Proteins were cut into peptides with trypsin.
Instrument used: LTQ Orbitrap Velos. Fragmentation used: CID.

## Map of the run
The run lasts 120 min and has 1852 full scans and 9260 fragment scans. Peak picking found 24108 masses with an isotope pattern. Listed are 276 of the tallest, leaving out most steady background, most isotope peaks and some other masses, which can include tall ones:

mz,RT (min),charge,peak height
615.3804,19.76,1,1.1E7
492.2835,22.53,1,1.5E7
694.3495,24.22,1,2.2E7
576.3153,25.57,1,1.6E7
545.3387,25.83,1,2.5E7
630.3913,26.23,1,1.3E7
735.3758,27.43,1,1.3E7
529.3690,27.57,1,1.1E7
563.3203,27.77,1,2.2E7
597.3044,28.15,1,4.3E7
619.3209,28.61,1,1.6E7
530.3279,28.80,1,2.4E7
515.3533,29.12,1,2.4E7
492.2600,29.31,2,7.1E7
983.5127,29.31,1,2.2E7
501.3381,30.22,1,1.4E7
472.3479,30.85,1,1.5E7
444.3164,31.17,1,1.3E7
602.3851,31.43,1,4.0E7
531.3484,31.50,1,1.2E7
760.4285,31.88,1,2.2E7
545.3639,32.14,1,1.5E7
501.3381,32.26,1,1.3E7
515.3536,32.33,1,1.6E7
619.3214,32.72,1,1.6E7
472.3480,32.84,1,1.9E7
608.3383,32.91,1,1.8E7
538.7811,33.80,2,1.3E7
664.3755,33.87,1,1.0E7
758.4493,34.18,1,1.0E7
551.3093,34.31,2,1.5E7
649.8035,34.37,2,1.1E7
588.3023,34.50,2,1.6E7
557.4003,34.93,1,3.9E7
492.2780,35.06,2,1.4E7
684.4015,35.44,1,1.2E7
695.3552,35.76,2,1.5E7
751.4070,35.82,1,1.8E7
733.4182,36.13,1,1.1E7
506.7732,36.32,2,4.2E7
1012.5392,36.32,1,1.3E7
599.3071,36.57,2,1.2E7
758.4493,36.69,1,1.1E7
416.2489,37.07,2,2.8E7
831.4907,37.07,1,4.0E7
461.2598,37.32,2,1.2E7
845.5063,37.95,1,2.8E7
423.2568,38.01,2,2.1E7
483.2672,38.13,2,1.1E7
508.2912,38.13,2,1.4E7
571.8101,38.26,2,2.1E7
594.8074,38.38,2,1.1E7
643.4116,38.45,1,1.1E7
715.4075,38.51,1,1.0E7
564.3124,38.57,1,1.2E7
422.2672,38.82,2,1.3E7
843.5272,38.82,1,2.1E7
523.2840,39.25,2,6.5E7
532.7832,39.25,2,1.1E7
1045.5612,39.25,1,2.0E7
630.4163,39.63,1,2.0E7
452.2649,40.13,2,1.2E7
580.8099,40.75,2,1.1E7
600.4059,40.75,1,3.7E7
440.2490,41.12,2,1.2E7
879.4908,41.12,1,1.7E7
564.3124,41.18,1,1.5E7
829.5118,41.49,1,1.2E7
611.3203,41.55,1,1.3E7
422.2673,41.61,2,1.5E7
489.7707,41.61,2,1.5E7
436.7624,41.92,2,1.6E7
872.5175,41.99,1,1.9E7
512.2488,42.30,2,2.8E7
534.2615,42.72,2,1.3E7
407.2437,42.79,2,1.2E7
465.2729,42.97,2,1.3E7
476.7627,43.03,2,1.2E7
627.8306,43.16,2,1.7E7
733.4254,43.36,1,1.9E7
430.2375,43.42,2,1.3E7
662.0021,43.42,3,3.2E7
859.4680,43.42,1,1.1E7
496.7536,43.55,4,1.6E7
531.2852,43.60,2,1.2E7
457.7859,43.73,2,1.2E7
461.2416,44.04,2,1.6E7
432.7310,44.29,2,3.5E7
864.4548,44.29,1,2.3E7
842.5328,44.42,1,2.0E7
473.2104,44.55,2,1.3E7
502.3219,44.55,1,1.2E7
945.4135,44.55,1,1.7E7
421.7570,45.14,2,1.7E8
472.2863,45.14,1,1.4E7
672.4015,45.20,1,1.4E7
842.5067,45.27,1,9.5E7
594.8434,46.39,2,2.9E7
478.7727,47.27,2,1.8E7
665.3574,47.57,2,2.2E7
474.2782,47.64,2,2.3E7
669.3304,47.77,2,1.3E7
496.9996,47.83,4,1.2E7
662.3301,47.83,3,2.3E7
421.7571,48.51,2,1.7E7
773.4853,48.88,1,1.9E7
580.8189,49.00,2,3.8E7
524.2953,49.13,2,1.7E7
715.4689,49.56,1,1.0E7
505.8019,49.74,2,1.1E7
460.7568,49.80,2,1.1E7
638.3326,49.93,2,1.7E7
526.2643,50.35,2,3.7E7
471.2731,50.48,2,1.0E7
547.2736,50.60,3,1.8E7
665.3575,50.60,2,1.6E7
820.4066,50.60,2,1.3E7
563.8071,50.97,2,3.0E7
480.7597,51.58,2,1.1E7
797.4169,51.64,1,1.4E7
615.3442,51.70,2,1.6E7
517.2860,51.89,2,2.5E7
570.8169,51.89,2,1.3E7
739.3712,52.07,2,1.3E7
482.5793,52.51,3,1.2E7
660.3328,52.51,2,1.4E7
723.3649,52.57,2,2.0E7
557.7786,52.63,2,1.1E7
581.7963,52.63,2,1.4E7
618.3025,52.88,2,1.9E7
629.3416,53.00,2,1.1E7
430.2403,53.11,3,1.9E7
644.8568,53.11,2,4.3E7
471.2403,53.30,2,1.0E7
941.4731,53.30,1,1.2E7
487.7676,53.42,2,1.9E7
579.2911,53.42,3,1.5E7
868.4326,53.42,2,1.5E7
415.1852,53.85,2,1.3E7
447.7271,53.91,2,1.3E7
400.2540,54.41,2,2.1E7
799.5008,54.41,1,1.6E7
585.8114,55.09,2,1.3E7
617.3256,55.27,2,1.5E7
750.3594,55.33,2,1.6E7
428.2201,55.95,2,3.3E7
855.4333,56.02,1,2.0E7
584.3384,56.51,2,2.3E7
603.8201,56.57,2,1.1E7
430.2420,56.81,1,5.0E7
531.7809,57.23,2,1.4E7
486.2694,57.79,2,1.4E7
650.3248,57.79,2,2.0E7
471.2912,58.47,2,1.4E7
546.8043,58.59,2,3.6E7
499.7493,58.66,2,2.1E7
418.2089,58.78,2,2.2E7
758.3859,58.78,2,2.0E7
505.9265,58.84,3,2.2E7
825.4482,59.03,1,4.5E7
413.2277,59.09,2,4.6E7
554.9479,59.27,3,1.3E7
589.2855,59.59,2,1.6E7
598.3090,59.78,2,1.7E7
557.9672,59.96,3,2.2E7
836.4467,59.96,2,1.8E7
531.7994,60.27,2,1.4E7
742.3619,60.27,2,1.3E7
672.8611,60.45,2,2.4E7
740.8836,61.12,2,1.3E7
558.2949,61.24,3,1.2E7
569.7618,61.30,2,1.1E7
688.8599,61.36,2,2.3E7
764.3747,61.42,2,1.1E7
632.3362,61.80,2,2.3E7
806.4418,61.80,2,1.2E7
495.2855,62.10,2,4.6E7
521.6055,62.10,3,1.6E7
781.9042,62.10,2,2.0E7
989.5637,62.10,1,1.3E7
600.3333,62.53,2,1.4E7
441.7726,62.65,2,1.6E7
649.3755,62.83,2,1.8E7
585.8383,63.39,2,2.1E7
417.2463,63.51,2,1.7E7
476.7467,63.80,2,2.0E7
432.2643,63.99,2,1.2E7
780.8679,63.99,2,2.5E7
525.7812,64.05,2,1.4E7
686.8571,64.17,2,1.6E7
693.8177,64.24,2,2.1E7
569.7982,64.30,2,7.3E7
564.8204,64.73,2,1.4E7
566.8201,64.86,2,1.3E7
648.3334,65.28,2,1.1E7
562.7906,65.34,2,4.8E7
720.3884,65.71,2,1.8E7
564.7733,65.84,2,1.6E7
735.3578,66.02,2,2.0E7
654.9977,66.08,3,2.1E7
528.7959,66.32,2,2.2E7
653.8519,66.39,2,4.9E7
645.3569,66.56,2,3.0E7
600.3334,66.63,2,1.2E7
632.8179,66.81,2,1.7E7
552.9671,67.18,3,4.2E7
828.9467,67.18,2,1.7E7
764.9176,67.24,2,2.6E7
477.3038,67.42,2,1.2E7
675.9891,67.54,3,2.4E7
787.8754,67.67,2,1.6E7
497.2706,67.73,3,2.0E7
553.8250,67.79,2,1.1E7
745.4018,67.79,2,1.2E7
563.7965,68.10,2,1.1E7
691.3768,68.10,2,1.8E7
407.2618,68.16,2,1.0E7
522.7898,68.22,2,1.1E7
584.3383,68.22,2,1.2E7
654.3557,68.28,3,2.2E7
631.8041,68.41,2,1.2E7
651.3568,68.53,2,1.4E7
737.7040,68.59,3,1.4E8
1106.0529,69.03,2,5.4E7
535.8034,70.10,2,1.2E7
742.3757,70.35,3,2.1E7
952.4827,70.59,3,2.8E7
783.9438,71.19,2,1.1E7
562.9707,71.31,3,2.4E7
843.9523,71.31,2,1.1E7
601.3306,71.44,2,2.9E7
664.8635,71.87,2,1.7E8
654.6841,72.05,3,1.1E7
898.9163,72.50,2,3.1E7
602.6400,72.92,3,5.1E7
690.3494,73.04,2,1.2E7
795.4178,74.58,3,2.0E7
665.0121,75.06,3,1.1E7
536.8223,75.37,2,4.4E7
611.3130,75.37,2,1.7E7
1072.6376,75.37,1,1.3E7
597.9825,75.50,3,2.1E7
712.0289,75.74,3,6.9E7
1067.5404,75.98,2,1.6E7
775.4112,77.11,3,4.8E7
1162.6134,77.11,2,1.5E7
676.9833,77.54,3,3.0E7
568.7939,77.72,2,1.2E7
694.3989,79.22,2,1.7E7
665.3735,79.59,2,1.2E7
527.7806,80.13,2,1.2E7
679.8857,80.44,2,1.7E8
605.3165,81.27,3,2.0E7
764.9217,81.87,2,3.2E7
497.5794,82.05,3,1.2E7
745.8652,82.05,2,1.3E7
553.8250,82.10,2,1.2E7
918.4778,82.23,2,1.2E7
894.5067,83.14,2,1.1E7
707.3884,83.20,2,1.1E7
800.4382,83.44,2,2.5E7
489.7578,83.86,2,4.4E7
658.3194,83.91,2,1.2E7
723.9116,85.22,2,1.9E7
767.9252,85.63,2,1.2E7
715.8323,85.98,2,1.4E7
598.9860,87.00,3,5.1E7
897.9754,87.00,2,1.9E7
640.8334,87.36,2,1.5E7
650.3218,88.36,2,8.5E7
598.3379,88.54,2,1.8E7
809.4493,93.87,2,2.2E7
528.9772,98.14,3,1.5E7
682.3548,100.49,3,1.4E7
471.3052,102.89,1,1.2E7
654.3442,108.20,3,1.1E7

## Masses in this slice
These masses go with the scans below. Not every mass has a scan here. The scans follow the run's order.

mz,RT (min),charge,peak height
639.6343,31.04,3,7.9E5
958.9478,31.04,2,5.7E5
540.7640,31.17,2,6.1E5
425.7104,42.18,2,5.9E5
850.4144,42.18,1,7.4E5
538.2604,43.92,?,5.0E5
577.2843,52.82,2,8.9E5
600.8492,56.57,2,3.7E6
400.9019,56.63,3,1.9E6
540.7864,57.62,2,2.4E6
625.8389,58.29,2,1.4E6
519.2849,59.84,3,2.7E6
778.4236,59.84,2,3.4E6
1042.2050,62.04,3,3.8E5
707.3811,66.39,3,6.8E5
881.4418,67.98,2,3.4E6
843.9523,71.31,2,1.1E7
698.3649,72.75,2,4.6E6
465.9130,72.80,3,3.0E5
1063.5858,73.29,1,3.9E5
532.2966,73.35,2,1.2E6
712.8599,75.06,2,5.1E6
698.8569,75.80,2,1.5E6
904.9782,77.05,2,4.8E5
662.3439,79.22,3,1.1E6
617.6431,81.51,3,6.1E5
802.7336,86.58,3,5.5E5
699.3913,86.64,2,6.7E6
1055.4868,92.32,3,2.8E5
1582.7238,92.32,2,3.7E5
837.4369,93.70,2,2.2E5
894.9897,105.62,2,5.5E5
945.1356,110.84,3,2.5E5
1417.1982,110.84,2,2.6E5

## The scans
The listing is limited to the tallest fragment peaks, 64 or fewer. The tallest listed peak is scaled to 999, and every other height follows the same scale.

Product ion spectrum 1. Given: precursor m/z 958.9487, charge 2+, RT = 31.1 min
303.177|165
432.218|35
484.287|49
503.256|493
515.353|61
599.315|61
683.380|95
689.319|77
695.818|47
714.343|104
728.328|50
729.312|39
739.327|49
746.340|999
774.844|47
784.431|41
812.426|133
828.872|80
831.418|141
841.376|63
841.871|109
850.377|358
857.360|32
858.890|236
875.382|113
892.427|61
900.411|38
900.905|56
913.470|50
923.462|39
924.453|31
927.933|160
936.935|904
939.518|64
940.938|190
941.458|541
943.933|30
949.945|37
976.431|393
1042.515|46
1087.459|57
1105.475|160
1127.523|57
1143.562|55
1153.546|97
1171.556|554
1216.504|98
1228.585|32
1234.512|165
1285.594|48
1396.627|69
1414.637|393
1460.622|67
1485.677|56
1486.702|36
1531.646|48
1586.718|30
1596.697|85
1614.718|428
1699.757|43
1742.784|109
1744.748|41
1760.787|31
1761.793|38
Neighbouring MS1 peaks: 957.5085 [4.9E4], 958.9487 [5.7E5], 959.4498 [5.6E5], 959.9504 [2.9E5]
Interpretation: VTPAASREETQ[Deamidated]GGEAQ[Deamidated]GAR
Chance of being right: 0.99
Fragment annotation:
y3: 303.177
y4: 432.218
y5: 503.256
y7: 689.319
y8: 746.340
y9: 875.382
y10: 976.431
y11: 1105.475
y12: 1234.512
y13++: 695.818
y14++: 739.327
y15++: 774.844
y17++: 858.890
b7: 683.380
b8: 812.426
b9: 941.458
b10: 1042.515
b11: 1171.556
b12: 1228.585
b13: 1285.594
b14: 1414.637
b15: 1485.677
b16: 1614.718
b18: 1742.784
y8-H2O: 728.328
y8-NH3: 729.312
y11-H2O: 1087.459
y12-H2O: 1216.504
y14-NH3: 1460.622
y15-NH3: 1531.646
y17-NH3: 1699.757
y17-NH3++: 850.377
y18-H2O++: 900.411
y18-NH3++: 900.905
b9-H2O: 923.462
b11-H2O: 1153.546
b14-H2O: 1396.627
b16-H2O: 1596.697
a8: 784.431
a9: 913.470
a11: 1143.562
a16: 1586.718
parent-H2O++: 949.945

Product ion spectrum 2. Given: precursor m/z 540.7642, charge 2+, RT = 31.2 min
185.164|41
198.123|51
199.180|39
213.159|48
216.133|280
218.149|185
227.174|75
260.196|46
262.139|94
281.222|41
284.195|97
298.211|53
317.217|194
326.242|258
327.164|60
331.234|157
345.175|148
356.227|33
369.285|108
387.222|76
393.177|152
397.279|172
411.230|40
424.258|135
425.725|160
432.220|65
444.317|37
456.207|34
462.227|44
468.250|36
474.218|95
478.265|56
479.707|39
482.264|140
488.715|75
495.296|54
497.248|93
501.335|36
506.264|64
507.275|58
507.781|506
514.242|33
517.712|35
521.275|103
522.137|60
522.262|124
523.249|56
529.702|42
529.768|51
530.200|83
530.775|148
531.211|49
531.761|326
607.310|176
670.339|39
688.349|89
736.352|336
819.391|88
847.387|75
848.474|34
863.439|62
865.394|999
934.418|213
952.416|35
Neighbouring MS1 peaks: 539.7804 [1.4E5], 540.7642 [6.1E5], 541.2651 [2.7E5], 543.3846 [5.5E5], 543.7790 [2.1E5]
Interpretation: SKEETIMDK
Chance of being right: 0.99
Fragment annotation:
y2: 262.139
y3: 393.177
y4: 506.264
y5: 607.310
y6: 736.352
y7: 865.394
y8++: 497.248
b2: 216.133
b3: 345.175
b4: 474.218
b6: 688.349
b7: 819.391
b8: 934.418
y7-H2O: 847.387
b2-H2O: 198.123
b3-H2O: 327.164
b4-H2O: 456.207
b6-H2O: 670.339
parent-H2O++: 531.761

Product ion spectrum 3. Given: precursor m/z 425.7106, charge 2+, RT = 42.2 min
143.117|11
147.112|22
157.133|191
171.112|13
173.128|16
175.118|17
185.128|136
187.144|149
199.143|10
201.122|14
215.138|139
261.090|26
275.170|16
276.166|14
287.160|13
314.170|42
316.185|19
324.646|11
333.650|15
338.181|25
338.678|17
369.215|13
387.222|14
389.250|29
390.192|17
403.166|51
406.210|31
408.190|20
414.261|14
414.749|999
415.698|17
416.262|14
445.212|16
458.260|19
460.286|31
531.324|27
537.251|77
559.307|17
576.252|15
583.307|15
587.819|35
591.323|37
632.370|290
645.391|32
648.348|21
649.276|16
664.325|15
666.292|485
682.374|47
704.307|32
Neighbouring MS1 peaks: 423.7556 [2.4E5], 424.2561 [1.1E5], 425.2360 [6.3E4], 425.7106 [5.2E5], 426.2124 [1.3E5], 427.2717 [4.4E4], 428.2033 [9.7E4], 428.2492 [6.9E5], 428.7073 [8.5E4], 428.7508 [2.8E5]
Interpretation: ALEMMQK
Chance of being right: 0.99
Fragment annotation:
y1: 147.112
y2: 275.170
y3: 406.210
y4: 537.251
y5: 666.292
y5++: 333.650
y6++: 390.192
b2: 185.128
b3: 314.170
b4: 445.212
b5: 576.252
b6: 704.307
y5-H2O++: 324.646
a2: 157.133

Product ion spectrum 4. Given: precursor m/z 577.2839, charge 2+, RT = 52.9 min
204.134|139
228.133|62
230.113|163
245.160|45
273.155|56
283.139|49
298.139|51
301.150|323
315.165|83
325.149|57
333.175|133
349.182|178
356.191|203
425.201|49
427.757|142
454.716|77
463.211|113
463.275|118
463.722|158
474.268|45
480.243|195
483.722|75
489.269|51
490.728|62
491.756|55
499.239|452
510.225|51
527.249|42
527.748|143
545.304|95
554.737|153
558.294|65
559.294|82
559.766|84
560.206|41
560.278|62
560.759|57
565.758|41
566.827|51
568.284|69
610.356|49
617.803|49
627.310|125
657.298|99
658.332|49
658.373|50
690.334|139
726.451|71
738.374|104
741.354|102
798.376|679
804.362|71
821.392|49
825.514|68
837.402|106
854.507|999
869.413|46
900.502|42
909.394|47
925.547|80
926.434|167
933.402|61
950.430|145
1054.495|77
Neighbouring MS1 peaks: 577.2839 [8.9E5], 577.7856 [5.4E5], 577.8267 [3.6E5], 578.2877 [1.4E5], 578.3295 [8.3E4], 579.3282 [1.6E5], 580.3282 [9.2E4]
Interpretation: VGAQGNFFEGK
Chance of being right: 0.99
Fragment annotation:
y2: 204.134
y3: 333.175
y4: 480.243
y5: 627.310
y6: 741.354
y7: 798.376
y8: 926.434
y8++: 463.722
y9++: 499.239
y10: 1054.495
y10++: 527.748
b3: 228.133
b4: 356.191
b8: 821.392
b9: 950.430
y3-H2O: 315.165
y8-H2O++: 454.716
y9-NH3++: 490.728
b6-NH3: 510.225
b7-NH3: 657.298
b8-NH3: 804.362
b9-NH3: 933.402
parent-H2O++: 568.284

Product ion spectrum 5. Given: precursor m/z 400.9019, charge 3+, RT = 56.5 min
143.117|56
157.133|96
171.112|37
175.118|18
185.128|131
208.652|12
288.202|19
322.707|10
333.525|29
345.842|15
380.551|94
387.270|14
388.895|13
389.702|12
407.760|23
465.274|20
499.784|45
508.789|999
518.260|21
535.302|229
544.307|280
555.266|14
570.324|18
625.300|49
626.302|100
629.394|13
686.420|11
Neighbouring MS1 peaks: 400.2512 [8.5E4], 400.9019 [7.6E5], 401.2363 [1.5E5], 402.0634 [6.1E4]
Interpretation: LASDAVLDKIR
Chance of being right: 0.99
Fragment annotation:
y1: 175.118
y2: 288.202
y3++: 208.652
y5++: 322.707
y7++: 407.760
y8++: 465.274
y9++: 508.789
y10++: 544.307
b2: 185.128
y9-H2O++: 499.784
y10-H2O++: 535.302
a2: 157.133
int. AV-CO: 143.117
int. AV: 171.112

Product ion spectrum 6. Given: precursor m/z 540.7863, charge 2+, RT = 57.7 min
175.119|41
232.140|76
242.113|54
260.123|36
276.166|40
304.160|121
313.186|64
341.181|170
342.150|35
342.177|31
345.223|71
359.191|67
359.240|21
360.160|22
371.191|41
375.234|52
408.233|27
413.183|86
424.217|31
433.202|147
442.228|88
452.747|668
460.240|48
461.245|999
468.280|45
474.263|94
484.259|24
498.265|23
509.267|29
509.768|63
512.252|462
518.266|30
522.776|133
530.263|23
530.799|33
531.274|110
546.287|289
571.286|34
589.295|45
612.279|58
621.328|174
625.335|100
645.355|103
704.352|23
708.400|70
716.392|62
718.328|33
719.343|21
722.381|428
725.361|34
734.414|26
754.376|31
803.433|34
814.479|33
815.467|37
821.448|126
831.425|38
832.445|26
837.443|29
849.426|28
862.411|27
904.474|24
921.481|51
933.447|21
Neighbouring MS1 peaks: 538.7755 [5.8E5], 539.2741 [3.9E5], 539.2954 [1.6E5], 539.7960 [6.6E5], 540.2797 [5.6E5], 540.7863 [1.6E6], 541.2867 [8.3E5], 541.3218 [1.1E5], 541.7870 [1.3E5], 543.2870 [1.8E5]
Interpretation: TGTVTFEIGR
Chance of being right: 0.99
Fragment annotation:
y1: 175.119
y2: 232.140
y3: 345.223
y4: 474.263
y5: 621.328
y6: 722.381
y7: 821.448
b3: 260.123
b4: 359.191
b5: 460.240
b8: 849.426
y7-H2O: 803.433
y8-H2O++: 452.747
b3-H2O: 242.113
b4-H2O: 341.181
b5-H2O: 442.228
b6-H2O: 589.295
b8-H2O: 831.425

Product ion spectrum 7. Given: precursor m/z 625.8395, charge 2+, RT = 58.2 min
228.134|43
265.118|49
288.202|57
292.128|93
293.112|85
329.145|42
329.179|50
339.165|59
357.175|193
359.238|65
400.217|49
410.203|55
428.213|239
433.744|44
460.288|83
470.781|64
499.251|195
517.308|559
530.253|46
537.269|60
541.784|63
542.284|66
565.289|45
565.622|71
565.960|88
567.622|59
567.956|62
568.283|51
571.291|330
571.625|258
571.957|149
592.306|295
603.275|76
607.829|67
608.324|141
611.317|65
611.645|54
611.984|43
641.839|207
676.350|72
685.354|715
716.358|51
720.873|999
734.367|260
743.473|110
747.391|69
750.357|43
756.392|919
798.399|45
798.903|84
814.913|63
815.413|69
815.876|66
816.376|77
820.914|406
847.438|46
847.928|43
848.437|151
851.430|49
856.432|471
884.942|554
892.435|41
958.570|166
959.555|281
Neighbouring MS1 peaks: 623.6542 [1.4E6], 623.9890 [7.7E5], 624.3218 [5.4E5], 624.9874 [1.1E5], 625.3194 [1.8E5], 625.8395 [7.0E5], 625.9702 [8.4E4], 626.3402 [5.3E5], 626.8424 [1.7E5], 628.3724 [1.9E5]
Interpretation: YQ[Deamidated]SQLIGTAIR
Chance of being right: 0.80
Not ruled out: YQSQ[Deamidated]LIGTAIR (0.20)
Fragment annotation under the best match:
y2: 288.202
y3: 359.238
y4: 460.288
y5: 517.308
y7: 743.473
y9: 958.570
b2: 293.112
b6: 734.367
b8: 892.435
y9-H2O++: 470.781
b5-H2O: 603.275
b6-H2O: 716.358
a2: 265.118

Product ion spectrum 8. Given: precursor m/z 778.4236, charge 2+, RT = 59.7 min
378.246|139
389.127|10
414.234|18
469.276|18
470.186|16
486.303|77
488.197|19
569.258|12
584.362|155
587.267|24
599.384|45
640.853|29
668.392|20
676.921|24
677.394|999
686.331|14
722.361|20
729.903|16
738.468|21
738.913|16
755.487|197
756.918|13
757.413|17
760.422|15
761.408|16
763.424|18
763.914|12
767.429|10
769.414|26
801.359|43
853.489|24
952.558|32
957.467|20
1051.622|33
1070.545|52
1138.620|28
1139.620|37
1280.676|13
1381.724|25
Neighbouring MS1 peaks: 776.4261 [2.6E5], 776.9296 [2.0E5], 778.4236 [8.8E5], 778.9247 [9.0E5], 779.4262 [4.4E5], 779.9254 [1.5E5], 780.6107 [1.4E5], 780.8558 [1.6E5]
Interpretation: SDGQ[Deamidated]VVVDRIPLTR
Chance of being right: 0.98
Fragment annotation:
y4: 486.303
y5: 599.384
y6: 755.487
y10++: 584.362
y12++: 677.394
b4: 389.127
b5: 488.197
b6: 587.267
b7: 686.331
b8: 801.359
b9: 957.467
b10: 1070.545
b12: 1280.676
b13: 1381.724
y4-NH3: 469.276
y6-NH3: 738.468
y7-NH3: 853.489
y8-NH3: 952.558
y9-NH3: 1051.622
y12-H2O++: 668.392
b5-H2O: 470.186
b6-H2O: 569.258
parent-H2O++: 769.414

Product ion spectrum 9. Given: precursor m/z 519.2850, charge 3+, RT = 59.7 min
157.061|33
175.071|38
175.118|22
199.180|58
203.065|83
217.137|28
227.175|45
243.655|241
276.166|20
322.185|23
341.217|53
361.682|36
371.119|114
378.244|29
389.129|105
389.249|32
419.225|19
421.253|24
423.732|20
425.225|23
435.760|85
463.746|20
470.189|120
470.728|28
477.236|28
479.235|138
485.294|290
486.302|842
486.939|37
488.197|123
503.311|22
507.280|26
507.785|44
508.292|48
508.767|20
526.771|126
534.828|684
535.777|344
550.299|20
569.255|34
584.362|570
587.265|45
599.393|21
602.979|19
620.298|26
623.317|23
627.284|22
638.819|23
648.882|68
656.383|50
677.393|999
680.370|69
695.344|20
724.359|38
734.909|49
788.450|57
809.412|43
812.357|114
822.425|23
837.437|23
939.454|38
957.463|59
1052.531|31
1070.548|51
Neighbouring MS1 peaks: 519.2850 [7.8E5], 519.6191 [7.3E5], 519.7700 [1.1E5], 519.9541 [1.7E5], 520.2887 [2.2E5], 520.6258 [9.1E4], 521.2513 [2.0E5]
Same neutral mass as scan 8, in a different charge state and at about the same time. Shared peaks include that scan's b4, b5, b6, b9, b10, y4, y10++ and y12++.
Interpretation: SDGQ[Deamidated]VVVDRIPLTR
Chance of being right: 0.99
Fragment annotation:
y1: 175.118
y2: 276.166
y3: 389.249
y4: 486.302
y4++: 243.655
y6++: 378.244
y7++: 435.760
y8++: 485.294
y9++: 534.828
y10++: 584.362
y11++: 648.882
y12++: 677.393
y13++: 734.909
b2: 203.065
b4: 389.129
b5: 488.197
b6: 587.265
b9: 957.463
b9++: 479.235
b10: 1070.548
b10++: 535.777
b4-H2O: 371.119
b5-H2O: 470.189
b6-H2O: 569.255
b9-H2O: 939.454
b10-H2O: 1052.531
b10-H2O++: 526.771
a2: 175.071

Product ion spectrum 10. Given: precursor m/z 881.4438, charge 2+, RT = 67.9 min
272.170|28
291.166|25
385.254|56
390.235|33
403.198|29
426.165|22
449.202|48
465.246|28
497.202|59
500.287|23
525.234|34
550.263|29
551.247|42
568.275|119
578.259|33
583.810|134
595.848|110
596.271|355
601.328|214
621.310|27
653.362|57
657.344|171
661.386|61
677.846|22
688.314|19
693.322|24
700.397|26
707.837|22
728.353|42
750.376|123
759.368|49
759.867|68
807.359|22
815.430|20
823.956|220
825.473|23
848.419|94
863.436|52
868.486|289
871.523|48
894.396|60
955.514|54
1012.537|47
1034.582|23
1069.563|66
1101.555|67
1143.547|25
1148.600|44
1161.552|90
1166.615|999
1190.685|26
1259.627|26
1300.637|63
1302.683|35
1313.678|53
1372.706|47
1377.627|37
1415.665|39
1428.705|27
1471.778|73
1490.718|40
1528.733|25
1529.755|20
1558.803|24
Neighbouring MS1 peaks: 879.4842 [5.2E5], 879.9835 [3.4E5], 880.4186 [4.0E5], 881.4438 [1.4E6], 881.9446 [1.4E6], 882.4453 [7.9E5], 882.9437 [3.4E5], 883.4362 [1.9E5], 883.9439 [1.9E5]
Interpretation: YVADFPGGSPAVTDLPR
Chance of being right: 0.99
Fragment annotation:
y2: 272.170
y3: 385.254
y5: 601.328
y6: 700.397
y8: 868.486
y9: 955.514
y10: 1012.537
y11: 1069.563
y12: 1166.615
y12++: 583.810
y13: 1313.678
y13++: 657.344
y14: 1428.705
y15++: 750.376
b4: 449.202
b5: 596.271
b6: 693.322
b8: 807.359
b9: 894.396
b12: 1161.552
b14: 1377.627
b15: 1490.718
y12-H2O: 1148.600
b5-H2O: 578.259
b12-H2O: 1143.547
a5: 568.275

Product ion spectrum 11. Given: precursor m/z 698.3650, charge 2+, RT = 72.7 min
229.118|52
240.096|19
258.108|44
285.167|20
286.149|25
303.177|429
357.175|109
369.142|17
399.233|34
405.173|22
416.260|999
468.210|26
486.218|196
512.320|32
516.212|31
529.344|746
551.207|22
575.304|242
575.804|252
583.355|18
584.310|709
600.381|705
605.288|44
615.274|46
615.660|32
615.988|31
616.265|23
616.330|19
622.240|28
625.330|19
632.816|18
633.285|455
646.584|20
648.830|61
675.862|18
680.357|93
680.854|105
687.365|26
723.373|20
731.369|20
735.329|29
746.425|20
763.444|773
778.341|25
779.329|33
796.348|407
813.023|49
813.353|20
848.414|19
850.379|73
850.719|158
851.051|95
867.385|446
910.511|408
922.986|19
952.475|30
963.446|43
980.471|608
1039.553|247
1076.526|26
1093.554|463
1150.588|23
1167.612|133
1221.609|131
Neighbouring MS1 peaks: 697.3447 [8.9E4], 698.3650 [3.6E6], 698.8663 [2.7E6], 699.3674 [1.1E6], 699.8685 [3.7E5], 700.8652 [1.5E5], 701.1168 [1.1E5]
Interpretation: VEQEFYALIQR
Chance of being right: 0.99
Fragment annotation:
y2: 303.177
y3: 416.260
y4: 529.344
y5: 600.381
y6: 763.444
y7: 910.511
y8: 1039.553
y9: 1167.612
y9++: 584.310
y10++: 648.830
b2: 229.118
b3: 357.175
b4: 486.218
b5: 633.285
b6: 796.348
b7: 867.385
b8: 980.471
b9: 1093.554
b10: 1221.609
y2-H2O: 285.167
y2-NH3: 286.149
y3-NH3: 399.233
y4-NH3: 512.320
y5-NH3: 583.355
y9-NH3: 1150.588
y9-H2O++: 575.304
b4-H2O: 468.210
b5-H2O: 615.274
b5-NH3: 616.265
b6-H2O: 778.341
b6-NH3: 779.329
b8-NH3: 963.446
b9-NH3: 1076.526
a5: 605.288
a8: 952.475
int. EQ-H2O: 240.096
int. EQ: 258.108
int. QEF: 405.173
y9-H2O++ 13C: 575.804

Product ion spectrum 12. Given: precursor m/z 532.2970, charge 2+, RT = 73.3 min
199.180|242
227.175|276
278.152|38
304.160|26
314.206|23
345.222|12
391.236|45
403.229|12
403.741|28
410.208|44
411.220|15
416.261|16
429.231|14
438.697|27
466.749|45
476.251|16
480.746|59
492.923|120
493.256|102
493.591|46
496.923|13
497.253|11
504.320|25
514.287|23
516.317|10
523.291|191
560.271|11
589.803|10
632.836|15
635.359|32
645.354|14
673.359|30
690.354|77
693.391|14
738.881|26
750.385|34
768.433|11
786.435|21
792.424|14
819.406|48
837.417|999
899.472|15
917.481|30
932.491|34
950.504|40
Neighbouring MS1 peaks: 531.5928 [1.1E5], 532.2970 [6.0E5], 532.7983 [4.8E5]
Interpretation: ILSDMILMK
Chance of being right: 0.99
Fragment annotation:
y2: 278.152
y3: 391.236
y4: 504.320
y5: 635.359
y6: 750.385
y7: 837.417
y8: 950.504
b2: 227.175
b3: 314.206
b4: 429.231
b5: 560.271
b6: 673.359
b7: 786.435
b8: 917.481
y7-H2O: 819.406
y7-H2O++: 410.208
y8-H2O: 932.491
y8-H2O++: 466.749
b4-H2O: 411.220
b7-H2O: 768.433
b8-H2O: 899.472
a2: 199.180
parent-H2O++: 523.291

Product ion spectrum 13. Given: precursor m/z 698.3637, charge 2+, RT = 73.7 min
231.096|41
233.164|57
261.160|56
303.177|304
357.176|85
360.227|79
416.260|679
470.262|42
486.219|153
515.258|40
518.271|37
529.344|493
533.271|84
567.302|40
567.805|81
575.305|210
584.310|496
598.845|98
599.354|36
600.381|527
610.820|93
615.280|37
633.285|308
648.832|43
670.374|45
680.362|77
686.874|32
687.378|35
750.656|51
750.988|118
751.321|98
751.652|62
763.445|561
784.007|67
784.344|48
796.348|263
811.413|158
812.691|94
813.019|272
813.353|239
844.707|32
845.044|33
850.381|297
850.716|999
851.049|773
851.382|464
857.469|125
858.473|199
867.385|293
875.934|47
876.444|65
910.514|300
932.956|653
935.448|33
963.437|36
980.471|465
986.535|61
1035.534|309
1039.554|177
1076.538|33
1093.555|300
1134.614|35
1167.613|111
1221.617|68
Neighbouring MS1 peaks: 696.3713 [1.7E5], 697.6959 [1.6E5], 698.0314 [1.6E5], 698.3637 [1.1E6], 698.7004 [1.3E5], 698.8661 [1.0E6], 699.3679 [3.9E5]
Same precursor as scan 11. The peaks in common include that scan's y4, y5, y6, y7, y8, y9, y9++ and y10++.
Interpretation: VEQEFYALIQR
Chance of being right: 0.99
Fragment annotation:
y2: 303.177
y3: 416.260
y4: 529.344
y5: 600.381
y6: 763.445
y7: 910.514
y8: 1039.554
y9: 1167.613
y9++: 584.310
y10++: 648.832
b3: 357.176
b4: 486.219
b5: 633.285
b6: 796.348
b7: 867.385
b8: 980.471
b9: 1093.555
b10: 1221.617
y9-H2O++: 575.305
b5-H2O: 615.280
b8-NH3: 963.437

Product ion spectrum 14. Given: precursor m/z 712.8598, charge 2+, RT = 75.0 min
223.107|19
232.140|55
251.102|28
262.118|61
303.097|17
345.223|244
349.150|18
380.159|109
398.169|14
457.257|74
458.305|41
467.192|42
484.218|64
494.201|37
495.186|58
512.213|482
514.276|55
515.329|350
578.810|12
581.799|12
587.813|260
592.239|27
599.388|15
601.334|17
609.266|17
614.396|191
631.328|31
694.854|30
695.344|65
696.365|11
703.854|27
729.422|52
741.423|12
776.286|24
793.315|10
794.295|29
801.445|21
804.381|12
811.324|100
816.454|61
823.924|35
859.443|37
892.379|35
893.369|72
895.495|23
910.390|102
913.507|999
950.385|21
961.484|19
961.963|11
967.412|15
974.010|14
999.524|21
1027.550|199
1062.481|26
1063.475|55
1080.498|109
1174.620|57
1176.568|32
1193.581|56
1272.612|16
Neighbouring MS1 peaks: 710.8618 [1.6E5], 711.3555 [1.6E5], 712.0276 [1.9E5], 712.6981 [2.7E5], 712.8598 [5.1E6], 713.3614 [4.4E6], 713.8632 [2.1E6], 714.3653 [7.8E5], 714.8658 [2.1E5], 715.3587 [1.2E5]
Interpretation: YSFNPSDVGILGR
Chance of being right: 0.99
Fragment annotation:
y2: 232.140
y3: 345.223
y4: 458.305
y5: 515.329
y6: 614.396
y7: 729.422
y8: 816.454
y9: 913.507
y9++: 457.257
y10: 1027.550
y10++: 514.276
y11: 1174.620
y11++: 587.813
y12++: 631.328
b2: 251.102
b3: 398.169
b4: 512.213
b5: 609.266
b7: 811.324
b8: 910.390
b9: 967.412
b10: 1080.498
b11: 1193.581
y9-H2O: 895.495
y11-H2O++: 578.810
b3-H2O: 380.159
b4-H2O: 494.201
b4-NH3: 495.186
b5-NH3: 592.239
b7-H2O: 793.315
b7-NH3: 794.295
b8-H2O: 892.379
b8-NH3: 893.369
b9-NH3: 950.385
b10-H2O: 1062.481
b10-NH3: 1063.475
a2: 223.107
a4: 484.218
parent-H2O++: 703.854
int. FN: 262.118
int. SFN: 349.150

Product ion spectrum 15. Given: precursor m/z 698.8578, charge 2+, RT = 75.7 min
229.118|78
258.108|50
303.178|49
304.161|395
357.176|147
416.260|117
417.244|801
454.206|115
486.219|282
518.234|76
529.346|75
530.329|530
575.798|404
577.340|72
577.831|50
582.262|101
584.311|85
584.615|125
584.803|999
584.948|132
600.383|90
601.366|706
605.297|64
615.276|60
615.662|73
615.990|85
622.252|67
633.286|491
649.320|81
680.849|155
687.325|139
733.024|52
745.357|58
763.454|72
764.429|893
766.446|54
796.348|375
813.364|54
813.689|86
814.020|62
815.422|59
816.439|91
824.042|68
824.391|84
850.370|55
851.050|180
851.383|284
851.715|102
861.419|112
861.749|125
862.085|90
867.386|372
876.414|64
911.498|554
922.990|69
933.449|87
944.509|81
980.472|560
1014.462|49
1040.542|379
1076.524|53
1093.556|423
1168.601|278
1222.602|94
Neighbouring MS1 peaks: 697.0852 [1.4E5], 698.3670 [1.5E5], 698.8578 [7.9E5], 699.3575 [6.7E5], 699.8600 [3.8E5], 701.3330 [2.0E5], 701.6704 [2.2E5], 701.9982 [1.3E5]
Relative to scan 11, the neutral mass is about 0.99 Da heavier. Shared peaks include scan 11's b2, b3, b4, b5, b6, b7, b8 and b9. Shifted by that mass: scan 11's b10 to 1222.602, y2 to 304.161, y3 to 417.244, y4 to 530.329, y5 to 601.366.
Interpretation: VEQEFYALIQ[Deamidated]R
Chance of being right: 0.98
Fragment annotation:
y2: 304.161
y3: 417.244
y4: 530.329
y5: 601.366
y6: 764.429
y7: 911.498
y8: 1040.542
y9: 1168.601
y9++: 584.803
y10++: 649.320
b2: 229.118
b3: 357.176
b4: 486.219
b5: 633.286
b6: 796.348
b7: 867.386
b8: 980.472
b9: 1093.556
b10: 1222.602
y9-H2O++: 575.798
b5-H2O: 615.276
b9-NH3: 1076.524
int. EQ: 258.108

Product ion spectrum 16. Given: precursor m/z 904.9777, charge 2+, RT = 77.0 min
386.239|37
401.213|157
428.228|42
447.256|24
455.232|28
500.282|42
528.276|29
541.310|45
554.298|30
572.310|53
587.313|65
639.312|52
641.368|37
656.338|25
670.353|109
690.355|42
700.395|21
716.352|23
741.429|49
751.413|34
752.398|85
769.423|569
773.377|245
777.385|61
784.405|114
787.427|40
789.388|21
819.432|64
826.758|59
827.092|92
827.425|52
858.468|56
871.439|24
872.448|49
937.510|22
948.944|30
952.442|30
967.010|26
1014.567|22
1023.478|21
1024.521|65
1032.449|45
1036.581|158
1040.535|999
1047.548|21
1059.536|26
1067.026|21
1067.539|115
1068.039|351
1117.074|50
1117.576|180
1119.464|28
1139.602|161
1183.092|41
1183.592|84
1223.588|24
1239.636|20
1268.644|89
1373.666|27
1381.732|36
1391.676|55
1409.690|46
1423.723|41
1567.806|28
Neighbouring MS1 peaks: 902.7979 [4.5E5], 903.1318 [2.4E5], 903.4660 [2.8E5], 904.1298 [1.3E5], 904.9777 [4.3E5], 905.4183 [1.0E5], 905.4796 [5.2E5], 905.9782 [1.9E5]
Interpretation: LQWLEVPAVGSNEPAAK
Chance of being right: 0.98
Fragment annotation:
y4: 386.239
y7: 716.352
y8: 773.377
y9: 872.448
y11: 1040.535
y12: 1139.602
y13: 1268.644
y14: 1381.732
y15: 1567.806
y15++: 784.405
b3: 428.228
b4: 541.310
b5: 670.353
b6: 769.423
b8: 937.510
b9: 1036.581
b13: 1423.723
b6-H2O: 751.413
b6-NH3: 752.398
a6: 741.429
int. WLEV: 528.276

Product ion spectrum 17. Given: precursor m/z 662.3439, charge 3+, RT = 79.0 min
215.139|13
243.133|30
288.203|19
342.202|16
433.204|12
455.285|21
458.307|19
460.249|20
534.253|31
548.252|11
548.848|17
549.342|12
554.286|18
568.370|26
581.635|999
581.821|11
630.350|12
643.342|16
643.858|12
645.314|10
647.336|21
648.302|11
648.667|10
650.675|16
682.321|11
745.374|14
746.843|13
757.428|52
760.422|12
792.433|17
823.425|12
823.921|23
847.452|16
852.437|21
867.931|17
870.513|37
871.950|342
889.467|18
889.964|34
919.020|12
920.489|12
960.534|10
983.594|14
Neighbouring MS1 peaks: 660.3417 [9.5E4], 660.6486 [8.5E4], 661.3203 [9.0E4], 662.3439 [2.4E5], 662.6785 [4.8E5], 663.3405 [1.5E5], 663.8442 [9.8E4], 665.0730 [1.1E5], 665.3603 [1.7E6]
Interpretation: LEPPAPLDKDLYELTDR
Chance of being right: 0.30
Not ruled out: something unlisted (0.70)
Fragment annotation:
y14++: 823.425
y15++: 871.950
y15+++: 581.635
b2: 243.133
a2: 215.139
y14++ 13C: 823.921

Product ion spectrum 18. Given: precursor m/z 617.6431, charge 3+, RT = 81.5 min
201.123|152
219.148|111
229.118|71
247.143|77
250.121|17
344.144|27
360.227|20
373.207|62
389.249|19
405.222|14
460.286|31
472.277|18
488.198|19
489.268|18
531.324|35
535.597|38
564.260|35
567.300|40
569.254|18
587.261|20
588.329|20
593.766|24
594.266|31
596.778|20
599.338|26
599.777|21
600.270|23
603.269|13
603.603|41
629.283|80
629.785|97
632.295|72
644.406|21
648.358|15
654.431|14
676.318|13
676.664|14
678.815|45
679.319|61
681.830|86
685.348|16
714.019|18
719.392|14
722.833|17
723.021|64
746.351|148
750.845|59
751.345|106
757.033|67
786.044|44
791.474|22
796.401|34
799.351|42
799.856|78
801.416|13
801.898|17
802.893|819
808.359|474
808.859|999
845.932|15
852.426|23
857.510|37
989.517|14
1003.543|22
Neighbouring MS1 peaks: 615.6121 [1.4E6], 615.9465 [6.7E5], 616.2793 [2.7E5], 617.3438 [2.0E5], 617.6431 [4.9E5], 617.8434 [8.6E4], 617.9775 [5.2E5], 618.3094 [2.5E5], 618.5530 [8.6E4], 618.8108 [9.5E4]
Interpretation: FVLEVAEEIAKEQDCK
Chance of being right: 0.90
Fragment annotation:
y2: 250.121
y10++: 596.778
y11++: 632.295
y12++: 681.830
y13++: 746.351
y14++: 802.893
y14+++: 535.597
y15++: 852.426
b2: 247.143
b3: 360.227
b4: 489.268
a2: 219.148

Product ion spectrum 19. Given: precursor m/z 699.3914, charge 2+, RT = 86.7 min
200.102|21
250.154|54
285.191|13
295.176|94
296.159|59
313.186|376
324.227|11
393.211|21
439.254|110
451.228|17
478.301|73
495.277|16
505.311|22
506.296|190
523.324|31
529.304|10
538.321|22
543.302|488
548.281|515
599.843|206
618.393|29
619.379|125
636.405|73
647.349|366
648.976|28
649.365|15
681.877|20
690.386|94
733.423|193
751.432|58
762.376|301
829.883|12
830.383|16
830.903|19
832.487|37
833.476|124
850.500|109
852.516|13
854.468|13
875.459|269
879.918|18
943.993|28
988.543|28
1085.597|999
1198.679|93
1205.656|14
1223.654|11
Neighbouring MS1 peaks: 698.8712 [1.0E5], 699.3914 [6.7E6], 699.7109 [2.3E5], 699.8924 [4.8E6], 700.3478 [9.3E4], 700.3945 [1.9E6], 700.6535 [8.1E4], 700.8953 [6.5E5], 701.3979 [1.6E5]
Interpretation: QALPILDVPFER
Chance of being right: 0.99
Fragment annotation:
y3: 451.228
y4: 548.281
y5: 647.349
y6: 762.376
y7: 875.459
y8: 988.543
y9: 1085.597
y9++: 543.302
y10: 1198.679
y10++: 599.843
b2: 200.102
b3: 313.186
b5: 523.324
b6: 636.405
b7: 751.432
b8: 850.500
b11: 1223.654
b3-H2O: 295.176
b3-NH3: 296.159
b4-NH3: 393.211
b5-H2O: 505.311
b5-NH3: 506.296
b6-H2O: 618.393
b6-NH3: 619.379
b7-H2O: 733.423
b8-H2O: 832.487
b8-NH3: 833.476
b11-H2O: 1205.656
a3: 285.191
parent-H2O++: 690.386
int. LPI: 324.227
int. PILD: 439.254
int. PILDV: 538.321

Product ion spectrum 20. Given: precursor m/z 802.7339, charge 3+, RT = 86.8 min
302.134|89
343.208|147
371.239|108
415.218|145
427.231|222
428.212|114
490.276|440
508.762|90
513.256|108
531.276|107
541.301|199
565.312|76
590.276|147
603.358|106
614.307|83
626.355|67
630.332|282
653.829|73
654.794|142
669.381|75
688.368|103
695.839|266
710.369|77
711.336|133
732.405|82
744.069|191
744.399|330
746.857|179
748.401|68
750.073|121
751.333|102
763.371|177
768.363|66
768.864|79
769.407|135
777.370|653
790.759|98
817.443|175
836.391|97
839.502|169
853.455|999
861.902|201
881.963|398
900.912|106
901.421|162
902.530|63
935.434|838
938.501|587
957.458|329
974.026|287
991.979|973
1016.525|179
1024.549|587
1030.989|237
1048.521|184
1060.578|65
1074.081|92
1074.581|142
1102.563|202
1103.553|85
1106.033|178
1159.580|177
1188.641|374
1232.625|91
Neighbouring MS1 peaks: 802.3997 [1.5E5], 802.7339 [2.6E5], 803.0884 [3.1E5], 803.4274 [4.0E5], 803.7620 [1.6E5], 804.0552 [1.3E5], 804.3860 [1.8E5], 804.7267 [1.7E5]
Interpretation: no peptide assigned

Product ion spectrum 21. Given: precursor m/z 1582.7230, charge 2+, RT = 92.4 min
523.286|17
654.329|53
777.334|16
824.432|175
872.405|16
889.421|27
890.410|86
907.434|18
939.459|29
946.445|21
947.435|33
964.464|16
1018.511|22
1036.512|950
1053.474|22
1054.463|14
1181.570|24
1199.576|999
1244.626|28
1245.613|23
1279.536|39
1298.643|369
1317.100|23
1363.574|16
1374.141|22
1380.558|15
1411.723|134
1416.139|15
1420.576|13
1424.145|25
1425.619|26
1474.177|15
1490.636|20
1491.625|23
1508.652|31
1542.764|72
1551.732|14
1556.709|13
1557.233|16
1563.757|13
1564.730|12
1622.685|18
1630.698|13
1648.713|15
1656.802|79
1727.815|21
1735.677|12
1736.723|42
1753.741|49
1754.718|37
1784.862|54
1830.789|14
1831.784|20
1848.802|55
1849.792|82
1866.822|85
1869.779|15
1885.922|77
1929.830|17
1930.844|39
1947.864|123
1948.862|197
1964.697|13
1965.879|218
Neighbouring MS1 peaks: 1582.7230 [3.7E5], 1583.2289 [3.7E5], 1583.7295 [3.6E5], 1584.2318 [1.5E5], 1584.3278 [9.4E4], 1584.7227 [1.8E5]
Interpretation: FAVTNTGCLGPCDTGANMIVYPDGIMYGGVK
Chance of being right: 0.99
Fragment annotation:
y5: 523.286
y6: 654.329
y8: 824.432
y9: 939.459
y10: 1036.512
y11: 1199.576
y12: 1298.643
y13: 1411.723
y14: 1542.764
y15: 1656.802
y17: 1784.862
y18: 1885.922
y28++: 1424.145
b9: 907.434
b10: 964.464
b13: 1279.536
b16: 1508.652
b17: 1622.685
b18: 1753.741
b19: 1866.822
b20: 1965.879
y10-H2O: 1018.511
y11-H2O: 1181.570
b8-NH3: 777.334
b9-H2O: 889.421
b9-NH3: 890.410
b10-H2O: 946.445
b10-NH3: 947.435
b14-NH3: 1363.574
b15-NH3: 1420.576
b16-H2O: 1490.636
b16-NH3: 1491.625
b18-NH3: 1736.723
b19-H2O: 1848.802
b19-NH3: 1849.792
b20-H2O: 1947.864
b20-NH3: 1948.862

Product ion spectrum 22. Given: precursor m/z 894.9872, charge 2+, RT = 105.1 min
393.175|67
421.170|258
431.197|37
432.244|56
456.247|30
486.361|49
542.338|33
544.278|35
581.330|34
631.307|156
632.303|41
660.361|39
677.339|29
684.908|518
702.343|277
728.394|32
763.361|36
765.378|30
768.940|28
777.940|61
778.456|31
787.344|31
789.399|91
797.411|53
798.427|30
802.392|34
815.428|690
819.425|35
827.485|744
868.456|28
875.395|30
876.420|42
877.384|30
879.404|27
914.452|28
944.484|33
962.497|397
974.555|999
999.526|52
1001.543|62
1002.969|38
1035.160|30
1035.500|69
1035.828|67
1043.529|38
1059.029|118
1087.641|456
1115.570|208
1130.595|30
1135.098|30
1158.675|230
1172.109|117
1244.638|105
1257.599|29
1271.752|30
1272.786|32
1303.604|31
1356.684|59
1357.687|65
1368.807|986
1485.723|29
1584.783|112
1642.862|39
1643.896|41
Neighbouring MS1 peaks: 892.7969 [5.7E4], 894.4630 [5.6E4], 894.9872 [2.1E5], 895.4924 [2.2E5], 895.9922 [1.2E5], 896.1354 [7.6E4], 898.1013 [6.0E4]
Interpretation: YAGEPLALFPEDLLLK
Chance of being right: 0.99
Fragment annotation:
y4: 486.361
y7: 827.485
y8: 974.555
y9: 1087.641
y10: 1158.675
y11: 1271.752
y12: 1368.807
y12++: 684.908
y14++: 777.940
b4: 421.170
b6: 631.307
b7: 702.343
b8: 815.428
b9: 962.497
b12: 1303.604
b15: 1642.862
y14-H2O++: 768.940
b8-H2O: 797.411
b9-H2O: 944.484
a4: 393.175

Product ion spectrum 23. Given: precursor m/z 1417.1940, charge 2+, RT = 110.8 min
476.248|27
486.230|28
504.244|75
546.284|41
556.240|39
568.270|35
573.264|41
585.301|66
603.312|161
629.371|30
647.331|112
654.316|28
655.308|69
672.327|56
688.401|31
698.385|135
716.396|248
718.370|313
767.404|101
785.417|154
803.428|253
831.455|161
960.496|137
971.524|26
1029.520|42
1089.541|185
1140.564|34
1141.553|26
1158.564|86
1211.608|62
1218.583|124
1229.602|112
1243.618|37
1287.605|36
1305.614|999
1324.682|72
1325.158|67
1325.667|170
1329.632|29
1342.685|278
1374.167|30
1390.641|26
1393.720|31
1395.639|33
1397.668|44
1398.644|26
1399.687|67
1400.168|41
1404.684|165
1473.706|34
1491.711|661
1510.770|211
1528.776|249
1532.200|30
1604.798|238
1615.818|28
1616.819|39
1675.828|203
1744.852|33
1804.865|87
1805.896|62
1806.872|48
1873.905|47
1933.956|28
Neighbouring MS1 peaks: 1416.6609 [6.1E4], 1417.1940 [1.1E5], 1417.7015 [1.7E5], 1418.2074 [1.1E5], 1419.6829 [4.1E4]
Interpretation: SPYGVVLSPEEALSVSEEEIATEIER
Chance of being right: 0.99
Fragment annotation:
y4: 546.284
y5: 647.331
y6: 718.370
y7: 831.455
y8: 960.496
y9: 1089.541
y10: 1218.583
y11: 1305.614
y12: 1404.684
y13: 1491.711
y14: 1604.798
y15: 1675.828
y16: 1804.865
y23++: 1243.618
y24++: 1325.158
b5: 504.244
b6: 603.312
b7: 716.396
b8: 803.428
b10: 1029.520
b11: 1158.564
b12: 1229.602
b13: 1342.685
b15: 1528.776
b16: 1615.818
b17: 1744.852
b18: 1873.905
y11-H2O: 1287.605
y13-H2O: 1473.706
b5-H2O: 486.230
b6-H2O: 585.301
b7-H2O: 698.385
b8-H2O: 785.417
b11-H2O: 1140.564
b13-H2O: 1324.682
b15-H2O: 1510.770
a5: 476.248
a7: 688.401
y24++ 13C: 1325.667
b16 13C: 1616.819

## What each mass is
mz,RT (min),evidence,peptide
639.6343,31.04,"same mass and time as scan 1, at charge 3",VTPAASREETQ[Deamidated]GGEAQ[Deamidated]GAR
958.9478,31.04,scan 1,VTPAASREETQ[Deamidated]GGEAQ[Deamidated]GAR
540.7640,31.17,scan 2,SKEETIMDK
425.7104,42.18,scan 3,ALEMMQK
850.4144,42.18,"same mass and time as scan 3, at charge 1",ALEMMQK
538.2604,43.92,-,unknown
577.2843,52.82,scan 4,VGAQGNFFEGK
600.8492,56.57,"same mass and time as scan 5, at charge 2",LASDAVLDKIR
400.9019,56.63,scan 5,LASDAVLDKIR
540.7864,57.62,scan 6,TGTVTFEIGR
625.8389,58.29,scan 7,YQ[Deamidated]SQLIGTAIR (site uncertain)
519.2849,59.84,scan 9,SDGQ[Deamidated]VVVDRIPLTR
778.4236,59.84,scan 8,SDGQ[Deamidated]VVVDRIPLTR
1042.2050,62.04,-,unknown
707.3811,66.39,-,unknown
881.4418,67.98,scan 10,YVADFPGGSPAVTDLPR
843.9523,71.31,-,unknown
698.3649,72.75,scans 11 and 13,VEQEFYALIQR
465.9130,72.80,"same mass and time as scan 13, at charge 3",VEQEFYALIQR
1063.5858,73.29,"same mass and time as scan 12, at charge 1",ILSDMILMK
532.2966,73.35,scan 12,ILSDMILMK
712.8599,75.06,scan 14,YSFNPSDVGILGR
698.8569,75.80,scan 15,VEQEFYALIQ[Deamidated]R
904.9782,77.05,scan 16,LQWLEVPAVGSNEPAAK
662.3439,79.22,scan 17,LEPPAPLDKDLYELTDR (only a guess)
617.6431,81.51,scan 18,FVLEVAEEIAKEQDCK
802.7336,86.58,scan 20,unknown
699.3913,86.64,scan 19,QALPILDVPFER
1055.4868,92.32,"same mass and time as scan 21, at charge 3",FAVTNTGCLGPCDTGANMIVYPDGIMYGGVK
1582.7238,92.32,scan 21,FAVTNTGCLGPCDTGANMIVYPDGIMYGGVK
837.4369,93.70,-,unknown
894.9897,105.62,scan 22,YAGEPLALFPEDLLLK
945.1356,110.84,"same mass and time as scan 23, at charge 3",SPYGVVLSPEEALSVSEEEIATEIER
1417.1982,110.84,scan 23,SPYGVVLSPEEALSVSEEEIATEIER